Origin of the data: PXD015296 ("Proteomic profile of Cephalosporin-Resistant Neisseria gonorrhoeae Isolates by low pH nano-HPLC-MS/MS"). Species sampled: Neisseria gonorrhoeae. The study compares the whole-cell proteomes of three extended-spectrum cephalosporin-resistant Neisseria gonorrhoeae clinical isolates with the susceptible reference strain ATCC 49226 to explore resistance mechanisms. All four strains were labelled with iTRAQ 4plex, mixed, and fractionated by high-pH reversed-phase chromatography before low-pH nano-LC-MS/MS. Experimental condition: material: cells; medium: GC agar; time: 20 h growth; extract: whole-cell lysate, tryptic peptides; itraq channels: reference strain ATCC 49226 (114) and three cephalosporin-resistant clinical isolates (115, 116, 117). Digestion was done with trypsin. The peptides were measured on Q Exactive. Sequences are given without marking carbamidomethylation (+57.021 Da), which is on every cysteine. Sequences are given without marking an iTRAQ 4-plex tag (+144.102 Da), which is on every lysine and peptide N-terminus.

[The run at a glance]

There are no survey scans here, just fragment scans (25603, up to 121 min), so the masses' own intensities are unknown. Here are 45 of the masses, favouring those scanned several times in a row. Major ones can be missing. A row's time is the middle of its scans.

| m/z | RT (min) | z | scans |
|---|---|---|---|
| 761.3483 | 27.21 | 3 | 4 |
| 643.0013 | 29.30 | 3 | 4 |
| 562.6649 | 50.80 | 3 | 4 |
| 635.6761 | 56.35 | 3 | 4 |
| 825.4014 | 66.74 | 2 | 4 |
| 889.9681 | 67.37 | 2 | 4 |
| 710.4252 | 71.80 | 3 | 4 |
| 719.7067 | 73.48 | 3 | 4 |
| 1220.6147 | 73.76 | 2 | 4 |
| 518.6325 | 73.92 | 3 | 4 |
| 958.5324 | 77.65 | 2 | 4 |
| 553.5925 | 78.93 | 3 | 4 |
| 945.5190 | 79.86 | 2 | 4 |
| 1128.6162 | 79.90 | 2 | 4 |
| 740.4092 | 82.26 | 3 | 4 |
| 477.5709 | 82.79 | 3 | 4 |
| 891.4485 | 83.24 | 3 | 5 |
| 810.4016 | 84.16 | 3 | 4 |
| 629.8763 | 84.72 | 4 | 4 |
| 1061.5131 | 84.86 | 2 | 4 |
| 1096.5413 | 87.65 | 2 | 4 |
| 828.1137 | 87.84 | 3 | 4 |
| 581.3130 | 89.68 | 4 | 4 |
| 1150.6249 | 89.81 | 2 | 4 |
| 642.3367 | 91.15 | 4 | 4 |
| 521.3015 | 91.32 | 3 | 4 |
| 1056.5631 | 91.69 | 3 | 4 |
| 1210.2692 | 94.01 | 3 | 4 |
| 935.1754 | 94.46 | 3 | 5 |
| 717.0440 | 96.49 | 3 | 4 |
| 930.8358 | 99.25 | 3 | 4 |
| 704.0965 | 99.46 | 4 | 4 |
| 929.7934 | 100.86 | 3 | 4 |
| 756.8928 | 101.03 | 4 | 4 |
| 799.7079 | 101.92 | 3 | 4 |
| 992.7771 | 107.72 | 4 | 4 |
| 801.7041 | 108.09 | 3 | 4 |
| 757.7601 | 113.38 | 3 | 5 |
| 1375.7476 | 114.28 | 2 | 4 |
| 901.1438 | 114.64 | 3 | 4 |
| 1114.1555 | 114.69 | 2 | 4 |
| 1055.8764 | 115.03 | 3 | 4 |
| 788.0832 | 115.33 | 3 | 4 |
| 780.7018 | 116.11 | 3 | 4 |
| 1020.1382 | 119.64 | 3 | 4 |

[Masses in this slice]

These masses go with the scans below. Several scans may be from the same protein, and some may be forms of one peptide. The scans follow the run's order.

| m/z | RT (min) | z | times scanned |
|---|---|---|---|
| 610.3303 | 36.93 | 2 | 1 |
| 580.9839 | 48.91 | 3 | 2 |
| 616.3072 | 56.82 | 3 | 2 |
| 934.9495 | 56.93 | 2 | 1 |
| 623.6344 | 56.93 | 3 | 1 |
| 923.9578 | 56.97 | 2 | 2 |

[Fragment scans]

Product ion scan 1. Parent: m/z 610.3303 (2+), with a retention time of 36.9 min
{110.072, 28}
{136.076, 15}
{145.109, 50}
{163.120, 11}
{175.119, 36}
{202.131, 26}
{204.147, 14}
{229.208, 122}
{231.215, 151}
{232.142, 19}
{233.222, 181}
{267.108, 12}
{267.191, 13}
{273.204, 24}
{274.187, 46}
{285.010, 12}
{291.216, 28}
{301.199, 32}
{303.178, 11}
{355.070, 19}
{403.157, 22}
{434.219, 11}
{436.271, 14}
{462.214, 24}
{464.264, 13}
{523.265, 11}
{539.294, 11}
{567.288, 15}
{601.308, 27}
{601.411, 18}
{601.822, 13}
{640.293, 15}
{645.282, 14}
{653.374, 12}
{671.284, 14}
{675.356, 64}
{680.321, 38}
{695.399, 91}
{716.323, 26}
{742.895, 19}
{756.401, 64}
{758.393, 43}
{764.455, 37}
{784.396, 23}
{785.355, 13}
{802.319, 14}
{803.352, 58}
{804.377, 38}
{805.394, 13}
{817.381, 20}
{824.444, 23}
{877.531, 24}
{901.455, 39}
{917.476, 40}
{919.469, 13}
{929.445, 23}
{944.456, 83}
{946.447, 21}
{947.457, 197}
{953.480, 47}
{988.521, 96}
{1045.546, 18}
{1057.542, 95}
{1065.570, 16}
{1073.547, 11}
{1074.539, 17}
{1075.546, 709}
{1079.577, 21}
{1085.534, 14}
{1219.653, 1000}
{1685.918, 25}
Assignments: 175.119 [y1 +R]; 232.142 [y2 +G]; 756.401 [y7]; 919.469 [y8 +Y]; 202.131 [b1 +G]; 301.199 [b2 +V]; 464.264 [b3 +Y]; 988.521 [b8]; 1045.546 [b9 +G]; 901.455 [y8-H2O]; 273.204 [a2]; 436.271 [a3]; 601.822 [parent-NH3²⁺]; 1219.653 [parent]; 136.076 [imm Y]; 145.109 [tag ion]
Sequence: GVYPQGEIGR
ID confidence: 0.90
Looks chimeric with: MGEFAHEVR (2+), giving 274.187 [y2]; 462.214 [b3]; 680.321 [b5]; 758.393 [y6]; 817.381 [b6]; 944.456 [y8]

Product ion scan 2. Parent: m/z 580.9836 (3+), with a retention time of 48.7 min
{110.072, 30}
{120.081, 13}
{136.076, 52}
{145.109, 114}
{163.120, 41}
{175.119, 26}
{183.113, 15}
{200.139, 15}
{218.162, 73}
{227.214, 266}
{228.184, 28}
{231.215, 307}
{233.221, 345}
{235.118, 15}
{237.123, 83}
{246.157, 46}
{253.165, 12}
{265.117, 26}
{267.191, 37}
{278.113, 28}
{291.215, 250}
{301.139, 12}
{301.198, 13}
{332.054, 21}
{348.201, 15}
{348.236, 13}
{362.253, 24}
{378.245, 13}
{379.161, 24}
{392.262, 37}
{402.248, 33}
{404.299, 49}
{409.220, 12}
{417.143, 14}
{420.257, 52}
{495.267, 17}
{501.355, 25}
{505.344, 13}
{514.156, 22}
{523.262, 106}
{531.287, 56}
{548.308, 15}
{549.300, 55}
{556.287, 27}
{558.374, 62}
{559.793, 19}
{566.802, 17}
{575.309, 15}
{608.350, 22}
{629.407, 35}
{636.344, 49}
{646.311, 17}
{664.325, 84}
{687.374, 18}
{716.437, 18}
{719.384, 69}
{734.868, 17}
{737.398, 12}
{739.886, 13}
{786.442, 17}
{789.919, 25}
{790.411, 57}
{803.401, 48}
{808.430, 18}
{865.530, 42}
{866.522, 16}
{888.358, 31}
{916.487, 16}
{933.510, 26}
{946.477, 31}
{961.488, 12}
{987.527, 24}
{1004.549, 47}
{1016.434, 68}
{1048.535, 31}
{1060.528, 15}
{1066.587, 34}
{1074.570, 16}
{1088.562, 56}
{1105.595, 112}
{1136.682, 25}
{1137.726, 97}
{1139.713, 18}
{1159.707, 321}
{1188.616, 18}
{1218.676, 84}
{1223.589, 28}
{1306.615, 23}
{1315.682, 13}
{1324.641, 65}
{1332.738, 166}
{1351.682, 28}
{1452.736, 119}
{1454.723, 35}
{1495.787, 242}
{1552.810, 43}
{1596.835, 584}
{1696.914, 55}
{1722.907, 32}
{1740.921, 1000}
Assignments: 291.215 [y1 +K]; 420.257 [y2 +E]; 549.300 [y3 +E]; 664.325 [y4 +D]; 933.510 [y6 +LR]; 1004.549 [y7 +A]; 1105.595 [y8 +T]; 1218.676 [y9 +L]; 1495.787 [y11 +YN]; 246.157 [b1 +T]; 409.220 [b2 +Y]; 523.262 [b3 +N]; 636.344 [b4 +L]; 737.398 [b5 +T]; 808.430 [b6 +A]; 402.248 [y2-H2O]; 531.287 [y3-H2O]; 646.311 [y4-H2O]; 803.401 [y5-NH3]; 916.487 [y6-NH3]; 987.527 [y7-NH3]; 1088.562 [y8-NH3]; 739.886 [y11-NH3²⁺]; 719.384 [b5-H2O]; 218.162 [a1]; 495.267 [a3]; 608.350 [a4]; 575.309 [parent-NH3³⁺]; 136.076 [imm Y]; 145.109 [tag ion]
Sequence: TYNLTALRDEEK
ID confidence: 0.99

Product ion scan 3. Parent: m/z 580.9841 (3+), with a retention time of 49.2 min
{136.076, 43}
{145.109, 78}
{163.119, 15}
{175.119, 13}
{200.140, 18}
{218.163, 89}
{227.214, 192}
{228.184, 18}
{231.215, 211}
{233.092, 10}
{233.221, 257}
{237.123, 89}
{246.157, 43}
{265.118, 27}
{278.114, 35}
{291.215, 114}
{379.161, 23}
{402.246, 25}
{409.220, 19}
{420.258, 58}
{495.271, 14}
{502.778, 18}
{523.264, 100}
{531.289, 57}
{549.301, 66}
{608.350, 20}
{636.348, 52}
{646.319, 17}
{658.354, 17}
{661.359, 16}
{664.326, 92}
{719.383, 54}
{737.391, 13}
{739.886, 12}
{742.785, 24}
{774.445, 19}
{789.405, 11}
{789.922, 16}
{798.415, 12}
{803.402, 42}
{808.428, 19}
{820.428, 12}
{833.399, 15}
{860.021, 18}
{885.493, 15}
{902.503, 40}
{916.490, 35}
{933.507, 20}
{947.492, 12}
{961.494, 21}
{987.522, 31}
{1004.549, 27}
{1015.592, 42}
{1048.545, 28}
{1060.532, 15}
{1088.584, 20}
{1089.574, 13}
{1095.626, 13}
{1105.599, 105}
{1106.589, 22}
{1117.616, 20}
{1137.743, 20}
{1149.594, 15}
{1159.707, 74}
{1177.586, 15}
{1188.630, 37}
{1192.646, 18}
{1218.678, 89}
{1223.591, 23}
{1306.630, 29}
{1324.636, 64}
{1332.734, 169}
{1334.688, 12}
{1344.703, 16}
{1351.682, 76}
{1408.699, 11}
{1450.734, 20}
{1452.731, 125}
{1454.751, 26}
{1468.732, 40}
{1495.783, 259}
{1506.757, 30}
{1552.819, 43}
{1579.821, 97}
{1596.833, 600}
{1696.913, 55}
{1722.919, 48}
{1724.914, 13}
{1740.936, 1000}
Same precursor as scan 2. The peaks in common include that scan's y2, y3, y4, y6, y7, y8, y9 and y11.
Assignments: 291.215 [y1 +K]; 420.258 [y2 +E]; 549.301 [y3 +E]; 664.326 [y4 +D]; 820.428 [y5 +R]; 933.507 [y6 +L]; 1004.549 [y7 +A]; 502.778 [y7²⁺]; 1105.599 [y8 +T]; 1218.678 [y9 +L]; 1332.734 [y10 +N]; 1495.783 [y11 +Y]; 246.157 [b1 +T]; 409.220 [b2 +Y]; 523.264 [b3 +N]; 636.348 [b4 +L]; 737.391 [b5 +T]; 808.428 [b6 +A]; 1192.646 [b9 +LRD]; 1450.734 [b11 +EE]; 402.246 [y2-H2O]; 531.289 [y3-H2O]; 646.319 [y4-H2O]; 803.402 [y5-NH3]; 916.490 [y6-NH3]; 987.522 [y7-NH3]; 658.354 [y10-NH3²⁺]; 739.886 [y11-NH3²⁺]; 719.383 [b5-H2O]; 218.163 [a1]; 495.271 [a3]; 608.350 [a4]; 1740.936 [parent]; 136.076 [imm Y]; 145.109 [tag ion]
Sequence: TYNLTALRDEEK
ID confidence: 0.99

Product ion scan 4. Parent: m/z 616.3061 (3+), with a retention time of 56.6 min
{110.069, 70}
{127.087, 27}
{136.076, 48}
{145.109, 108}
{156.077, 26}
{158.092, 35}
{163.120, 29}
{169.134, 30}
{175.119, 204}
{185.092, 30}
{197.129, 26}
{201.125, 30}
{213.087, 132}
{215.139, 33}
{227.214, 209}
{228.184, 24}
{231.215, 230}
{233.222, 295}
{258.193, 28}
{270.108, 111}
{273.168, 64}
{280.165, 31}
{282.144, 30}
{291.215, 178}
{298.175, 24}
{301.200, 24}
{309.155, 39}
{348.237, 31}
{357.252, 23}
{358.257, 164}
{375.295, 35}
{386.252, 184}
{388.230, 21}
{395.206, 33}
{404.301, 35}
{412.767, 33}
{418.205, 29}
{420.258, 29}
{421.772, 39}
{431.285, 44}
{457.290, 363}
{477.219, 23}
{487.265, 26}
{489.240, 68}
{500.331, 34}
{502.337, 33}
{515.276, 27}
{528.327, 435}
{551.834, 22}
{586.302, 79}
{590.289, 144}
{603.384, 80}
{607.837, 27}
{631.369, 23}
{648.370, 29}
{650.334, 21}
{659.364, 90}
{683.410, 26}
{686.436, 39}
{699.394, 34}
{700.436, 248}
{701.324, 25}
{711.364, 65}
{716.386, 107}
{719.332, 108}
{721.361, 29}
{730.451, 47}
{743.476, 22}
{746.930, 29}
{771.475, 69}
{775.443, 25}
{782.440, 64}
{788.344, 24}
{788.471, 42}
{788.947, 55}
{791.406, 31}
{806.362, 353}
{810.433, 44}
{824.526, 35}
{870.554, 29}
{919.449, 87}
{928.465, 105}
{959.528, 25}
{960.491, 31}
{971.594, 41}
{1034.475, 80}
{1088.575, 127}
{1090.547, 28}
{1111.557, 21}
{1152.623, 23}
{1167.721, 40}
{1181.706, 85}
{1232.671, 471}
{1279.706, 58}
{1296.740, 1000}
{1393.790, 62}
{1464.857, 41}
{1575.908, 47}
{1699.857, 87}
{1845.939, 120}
Assignments: 175.119 [y1 +R]; 418.205 [y3 +QD]; 489.240 [y4 +A]; 590.289 [y5 +T]; 719.332 [y6 +E]; 806.362 [y7 +S]; 919.449 [y8 +I]; 1034.475 [y9 +D]; 273.168 [b2 +AG]; 386.252 [b3 +I]; 457.290 [b4 +A]; 528.327 [b5 +A]; 659.364 [b6 +M]; 716.386 [b7 +G]; 928.465 [b9 +PD]; 158.092 [y1-NH3]; 701.324 [y6-H2O]; 358.257 [a3]; 500.331 [a5]; 631.369 [a6]; 270.108 [int(GPD)]; 145.109 [tag ion]
Sequence: AGIAAMGPDISETAQDR
ID confidence: 0.99

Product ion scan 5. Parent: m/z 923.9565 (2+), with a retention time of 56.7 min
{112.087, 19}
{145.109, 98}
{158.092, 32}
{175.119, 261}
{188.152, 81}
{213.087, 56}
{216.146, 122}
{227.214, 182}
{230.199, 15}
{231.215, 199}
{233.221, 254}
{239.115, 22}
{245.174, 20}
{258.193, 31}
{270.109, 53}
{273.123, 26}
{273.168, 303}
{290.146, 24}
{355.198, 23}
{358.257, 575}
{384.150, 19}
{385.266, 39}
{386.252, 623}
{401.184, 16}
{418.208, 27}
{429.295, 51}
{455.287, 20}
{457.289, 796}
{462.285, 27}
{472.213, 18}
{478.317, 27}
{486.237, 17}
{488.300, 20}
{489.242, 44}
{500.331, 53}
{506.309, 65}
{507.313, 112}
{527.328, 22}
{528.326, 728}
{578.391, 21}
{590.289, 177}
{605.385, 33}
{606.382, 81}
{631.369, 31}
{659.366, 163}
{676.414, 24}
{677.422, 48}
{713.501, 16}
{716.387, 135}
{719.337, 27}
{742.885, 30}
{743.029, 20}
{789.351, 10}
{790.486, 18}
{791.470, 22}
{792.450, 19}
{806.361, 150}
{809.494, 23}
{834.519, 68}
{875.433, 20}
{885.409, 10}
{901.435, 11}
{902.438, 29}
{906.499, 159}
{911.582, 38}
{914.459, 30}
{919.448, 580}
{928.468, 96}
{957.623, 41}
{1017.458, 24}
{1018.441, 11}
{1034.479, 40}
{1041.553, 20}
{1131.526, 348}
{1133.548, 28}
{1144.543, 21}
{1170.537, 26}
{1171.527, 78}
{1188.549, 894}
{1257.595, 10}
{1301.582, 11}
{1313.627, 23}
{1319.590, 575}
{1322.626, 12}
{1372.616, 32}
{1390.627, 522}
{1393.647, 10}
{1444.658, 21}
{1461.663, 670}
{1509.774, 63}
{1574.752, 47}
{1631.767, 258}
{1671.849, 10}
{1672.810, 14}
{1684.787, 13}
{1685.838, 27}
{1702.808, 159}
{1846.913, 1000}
Same neutral mass as scan 4, at another charge and at about the same time. The peaks in common include scan 4's y1, y3, y4, y5, y6, y7, y8 and y9.
Assignments: 175.119 [y1 +R]; 290.146 [y2 +D]; 418.208 [y3 +Q]; 489.242 [y4 +A]; 590.289 [y5 +T]; 719.337 [y6 +E]; 806.361 [y7 +S]; 919.448 [y8 +I]; 1034.479 [y9 +D]; 1131.526 [y10 +P]; 1188.549 [y11 +G]; 1319.590 [y12 +M]; 1390.627 [y13 +A]; 1461.663 [y14 +A]; 1574.752 [y15 +I]; 1631.767 [y16 +G]; 216.146 [b1 +A]; 273.168 [b2 +G]; 386.252 [b3 +I]; 457.289 [b4 +A]; 528.326 [b5 +A]; 659.366 [b6 +M]; 716.387 [b7 +G]; 928.468 [b9 +PD]; 1041.553 [b10 +I]; 1672.810 [b16]; 158.092 [y1-NH3]; 472.213 [y4-NH3]; 901.435 [y8-H2O]; 1170.537 [y11-H2O]; 1171.527 [y11-NH3]; 1301.582 [y12-H2O]; 1372.616 [y13-H2O]; 188.152 [a1]; 245.174 [a2]; 358.257 [a3]; 429.295 [a4]; 500.331 [a5]; 631.369 [a6]; 1846.913 [parent]; 213.087 [int(PD)]; 270.109 [int(GPD)]; 112.087 [imm R-NH3]; 145.109 [tag ion]
Sequence: AGIAAMGPDISETAQDR
ID confidence: 0.99

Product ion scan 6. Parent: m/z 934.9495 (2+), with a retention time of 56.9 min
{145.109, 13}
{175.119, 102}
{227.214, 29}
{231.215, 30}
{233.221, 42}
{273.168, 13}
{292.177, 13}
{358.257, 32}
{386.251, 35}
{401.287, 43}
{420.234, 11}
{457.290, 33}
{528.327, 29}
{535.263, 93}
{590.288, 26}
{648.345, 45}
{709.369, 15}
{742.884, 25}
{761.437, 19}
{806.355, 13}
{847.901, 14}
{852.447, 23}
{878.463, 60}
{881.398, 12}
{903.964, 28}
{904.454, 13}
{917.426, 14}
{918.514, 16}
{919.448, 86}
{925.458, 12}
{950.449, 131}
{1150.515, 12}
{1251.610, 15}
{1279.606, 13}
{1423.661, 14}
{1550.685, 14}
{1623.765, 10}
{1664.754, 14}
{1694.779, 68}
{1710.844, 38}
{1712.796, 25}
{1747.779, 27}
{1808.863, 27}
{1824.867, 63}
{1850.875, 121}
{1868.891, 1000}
Compared with scan 5, the neutral mass is about 21.99 Da heavier. Recurring here: that scan's b2, b3, b4, b5, y1, y5 and y8. Shifted by that mass: scan 5's b9 to 950.449, b16 to 1694.779.
Assignments: 175.119 [y1 +R]; 590.288 [y5]; 919.448 [y8 +ISE]; 273.168 [b2 +AG]; 386.251 [b3 +I]; 457.290 [b4 +A]; 528.327 [b5 +A]; 950.449 [b9]; 1279.606 [b12 +ISE]; 1694.779 [b16]; 358.257 [a3]; 1251.610 [a12]; 1868.891 [parent]; 145.109 [tag ion]
Sequence: AGIAAMGPDISETAQDR with a sodium ion in place of a proton (+21.982 Da) (unlocalised)
ID confidence: 0.90

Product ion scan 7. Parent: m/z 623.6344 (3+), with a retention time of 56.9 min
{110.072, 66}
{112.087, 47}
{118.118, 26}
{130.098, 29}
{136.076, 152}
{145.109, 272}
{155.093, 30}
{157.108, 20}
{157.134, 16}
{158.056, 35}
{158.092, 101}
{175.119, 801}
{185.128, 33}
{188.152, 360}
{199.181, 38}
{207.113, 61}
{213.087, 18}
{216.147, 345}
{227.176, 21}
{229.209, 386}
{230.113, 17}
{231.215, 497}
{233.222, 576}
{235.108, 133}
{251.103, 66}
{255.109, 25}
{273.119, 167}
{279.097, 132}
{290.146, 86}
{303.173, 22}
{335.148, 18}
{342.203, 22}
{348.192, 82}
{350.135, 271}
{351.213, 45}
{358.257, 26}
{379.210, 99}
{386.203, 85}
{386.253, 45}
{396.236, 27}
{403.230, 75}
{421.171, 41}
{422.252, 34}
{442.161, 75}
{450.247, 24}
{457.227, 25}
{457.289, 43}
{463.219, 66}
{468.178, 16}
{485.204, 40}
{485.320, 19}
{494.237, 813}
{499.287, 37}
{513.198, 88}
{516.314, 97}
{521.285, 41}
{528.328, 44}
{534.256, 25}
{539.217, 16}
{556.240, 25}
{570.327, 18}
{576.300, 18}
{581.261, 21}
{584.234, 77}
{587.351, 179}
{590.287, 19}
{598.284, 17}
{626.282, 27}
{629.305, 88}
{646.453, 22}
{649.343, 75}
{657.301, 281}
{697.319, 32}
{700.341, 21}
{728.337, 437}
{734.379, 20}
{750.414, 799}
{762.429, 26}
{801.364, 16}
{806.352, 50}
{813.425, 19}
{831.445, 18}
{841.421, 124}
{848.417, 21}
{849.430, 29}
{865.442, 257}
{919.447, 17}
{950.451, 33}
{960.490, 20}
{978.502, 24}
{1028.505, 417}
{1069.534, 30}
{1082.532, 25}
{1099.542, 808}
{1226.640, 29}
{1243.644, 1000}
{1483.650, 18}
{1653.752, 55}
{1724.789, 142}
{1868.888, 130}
Same neutral mass as scan 6, at another charge and at about the same time. Recurring here: that scan's b3, b4, b5, b9, y1, y5 and y8.
Assignments: 175.119 [y1 +R]; 290.146 [y2 +D]; 590.287 [y5 +TAQ]; 919.447 [y8 +ISE]; 1483.650 [y14]; 1653.752 [y16 +GI]; 216.147 [b1 +A]; 386.253 [b3 +GI]; 457.289 [b4 +A]; 528.328 [b5 +A]; 950.451 [b9]; 157.108 [y1-H2O]; 158.092 [y1-NH3]; 273.119 [y2-NH3]; 188.152 [a1]; 358.257 [a3]; 1868.888 [parent]; 112.087 [imm R-NH3]; 145.109 [tag ion]
Sequence: AGIAAMGPDISETAQDR, carrying a sodium ion in place of a proton (+21.982 Da) at an undetermined site
ID confidence: 0.90

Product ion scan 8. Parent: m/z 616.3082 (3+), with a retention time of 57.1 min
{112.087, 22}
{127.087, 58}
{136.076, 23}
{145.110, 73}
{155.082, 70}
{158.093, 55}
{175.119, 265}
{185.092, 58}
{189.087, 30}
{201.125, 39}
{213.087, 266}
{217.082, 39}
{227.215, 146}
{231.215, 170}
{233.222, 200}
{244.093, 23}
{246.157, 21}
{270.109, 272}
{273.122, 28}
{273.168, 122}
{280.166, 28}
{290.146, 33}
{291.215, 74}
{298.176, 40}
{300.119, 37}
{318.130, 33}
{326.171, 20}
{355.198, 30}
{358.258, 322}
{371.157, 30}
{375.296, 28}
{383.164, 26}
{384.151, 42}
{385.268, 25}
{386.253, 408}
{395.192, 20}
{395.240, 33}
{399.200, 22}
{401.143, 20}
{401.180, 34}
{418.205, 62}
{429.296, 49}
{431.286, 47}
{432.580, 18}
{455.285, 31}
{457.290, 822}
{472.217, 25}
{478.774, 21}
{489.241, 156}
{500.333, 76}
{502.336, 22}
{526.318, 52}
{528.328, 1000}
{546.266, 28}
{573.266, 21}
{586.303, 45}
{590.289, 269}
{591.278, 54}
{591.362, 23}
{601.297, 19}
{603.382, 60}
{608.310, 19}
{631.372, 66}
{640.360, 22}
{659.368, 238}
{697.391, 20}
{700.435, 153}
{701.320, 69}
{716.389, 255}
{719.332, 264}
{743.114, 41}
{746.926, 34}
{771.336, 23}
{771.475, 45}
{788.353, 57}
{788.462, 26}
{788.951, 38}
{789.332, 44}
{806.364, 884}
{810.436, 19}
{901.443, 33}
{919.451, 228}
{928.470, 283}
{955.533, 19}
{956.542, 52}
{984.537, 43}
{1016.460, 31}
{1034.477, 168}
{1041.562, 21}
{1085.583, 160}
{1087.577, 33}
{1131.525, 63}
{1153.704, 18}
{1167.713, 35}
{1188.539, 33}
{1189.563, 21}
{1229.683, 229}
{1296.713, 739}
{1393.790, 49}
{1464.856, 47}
Same neutral mass as scan 5, at another charge and at about the same time. Shared peaks include scan 5's y3, y4, y5, y6, y7, y8, y9 and y10.
Assignments: 175.119 [y1 +R]; 290.146 [y2 +D]; 418.205 [y3 +Q]; 489.241 [y4 +A]; 590.289 [y5 +T]; 719.332 [y6 +E]; 806.364 [y7 +S]; 919.451 [y8 +I]; 1034.477 [y9 +D]; 1131.525 [y10 +P]; 273.168 [b2 +AG]; 386.253 [b3 +I]; 457.290 [b4 +A]; 528.328 [b5 +A]; 659.368 [b6 +M]; 716.389 [b7 +G]; 928.470 [b9 +PD]; 1041.562 [b10 +I]; 158.093 [y1-NH3]; 273.122 [y2-NH3]; 401.180 [y3-NH3]; 472.217 [y4-NH3]; 573.266 [y5-NH3]; 701.320 [y6-H2O]; 788.353 [y7-H2O]; 789.332 [y7-NH3]; 901.443 [y8-H2O]; 1016.460 [y9-H2O]; 358.258 [a3]; 429.296 [a4]; 500.333 [a5]; 631.372 [a6]; 127.087 [int(GP-CO)]; 155.082 [int(GP)]; 185.092 [int(PD-CO)]; 189.087 [int(SE-CO)]; 201.125 [int(IS)]; 213.087 [int(PD)]; 217.082 [int(SE)]; 244.093 [int(QD)]; 270.109 [int(GPD)]; 300.119 [int(SET-H2O)]; 318.130 [int(SET)]; 326.171 [int(PDI)]; 112.087 [imm R-NH3]; 145.110 [tag ion]
Sequence: AGIAAMGPDISETAQDR
ID confidence: 0.99

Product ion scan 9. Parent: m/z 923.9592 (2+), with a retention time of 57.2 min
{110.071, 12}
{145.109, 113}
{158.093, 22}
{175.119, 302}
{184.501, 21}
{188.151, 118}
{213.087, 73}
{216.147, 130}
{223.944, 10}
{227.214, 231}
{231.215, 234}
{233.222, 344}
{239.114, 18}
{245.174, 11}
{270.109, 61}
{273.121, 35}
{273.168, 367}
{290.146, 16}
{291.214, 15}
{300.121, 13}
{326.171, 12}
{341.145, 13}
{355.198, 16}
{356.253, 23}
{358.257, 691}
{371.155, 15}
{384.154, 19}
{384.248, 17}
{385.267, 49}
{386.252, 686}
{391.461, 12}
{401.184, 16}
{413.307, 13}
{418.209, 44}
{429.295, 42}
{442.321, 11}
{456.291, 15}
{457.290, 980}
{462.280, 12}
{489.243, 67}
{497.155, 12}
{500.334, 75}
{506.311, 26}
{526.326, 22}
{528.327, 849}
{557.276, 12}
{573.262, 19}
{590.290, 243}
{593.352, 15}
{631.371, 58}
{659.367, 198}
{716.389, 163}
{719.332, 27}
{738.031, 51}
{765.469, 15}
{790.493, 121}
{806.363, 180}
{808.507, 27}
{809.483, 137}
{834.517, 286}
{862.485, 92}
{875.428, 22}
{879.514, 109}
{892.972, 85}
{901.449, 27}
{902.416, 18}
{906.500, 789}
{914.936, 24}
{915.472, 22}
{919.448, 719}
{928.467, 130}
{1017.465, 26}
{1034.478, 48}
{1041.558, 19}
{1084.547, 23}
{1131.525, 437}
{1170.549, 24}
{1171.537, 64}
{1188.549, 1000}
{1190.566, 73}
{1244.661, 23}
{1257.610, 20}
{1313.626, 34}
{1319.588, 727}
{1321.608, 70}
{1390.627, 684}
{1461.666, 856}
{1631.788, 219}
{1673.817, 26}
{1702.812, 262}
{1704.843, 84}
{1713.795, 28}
Same neutral mass as scan 8, at another charge and at about the same time. Shared peaks include scan 8's y3, y4, y5, y6, y7, y8, y9 and y10.
Assignments: 175.119 [y1 +R]; 290.146 [y2 +D]; 418.209 [y3 +Q]; 489.243 [y4 +A]; 590.290 [y5 +T]; 719.332 [y6 +E]; 806.363 [y7 +S]; 919.448 [y8 +I]; 1034.478 [y9 +D]; 1131.525 [y10 +P]; 1188.549 [y11 +G]; 1319.588 [y12 +M]; 1390.627 [y13 +A]; 1461.666 [y14 +A]; 216.147 [b1 +A]; 273.168 [b2 +G]; 386.252 [b3 +I]; 457.290 [b4 +A]; 528.327 [b5 +A]; 659.367 [b6 +M]; 716.389 [b7 +G]; 928.467 [b9 +PD]; 1041.558 [b10 +I]; 158.093 [y1-NH3]; 273.121 [y2-NH3]; 573.262 [y5-NH3]; 902.416 [y8-NH3]; 1170.549 [y11-H2O]; 188.151 [a1]; 245.174 [a2]; 358.257 [a3]; 429.295 [a4]; 500.334 [a5]; 631.371 [a6]; 213.087 [int(PD)]; 270.109 [int(GPD)]; 326.171 [int(PDI)]; 145.109 [tag ion]
Sequence: AGIAAMGPDISETAQDR
ID confidence: 0.99

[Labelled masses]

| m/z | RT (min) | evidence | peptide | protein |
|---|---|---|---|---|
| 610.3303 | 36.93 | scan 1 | GVYPQGEIGR | rsmG |
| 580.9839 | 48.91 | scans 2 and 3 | TYNLTALRDEEK | rsmG |
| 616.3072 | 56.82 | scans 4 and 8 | AGIAAMGPDISETAQDR | rsmG |
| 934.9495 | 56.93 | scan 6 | AGIAAMGPDISETAQDR and a sodium ion in place of a proton (+21.982 Da), position not fixed by the fragments | rsmG |
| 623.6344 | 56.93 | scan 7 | AGIAAMGPDISETAQDR plus a sodium ion in place of a proton (+21.982 Da), site not determined | rsmG |
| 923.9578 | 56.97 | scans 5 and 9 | AGIAAMGPDISETAQDR | rsmG |

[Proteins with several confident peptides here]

- Scans 1, 2, 3, 4, 5, 6, 7, 8 and 9: 3 peptides of Ribosomal RNA small subunit methyltransferase G (rsmG, Q5F5X7). These scans cover residues 9-25, 39-50 and 168-177 of its 207 residues.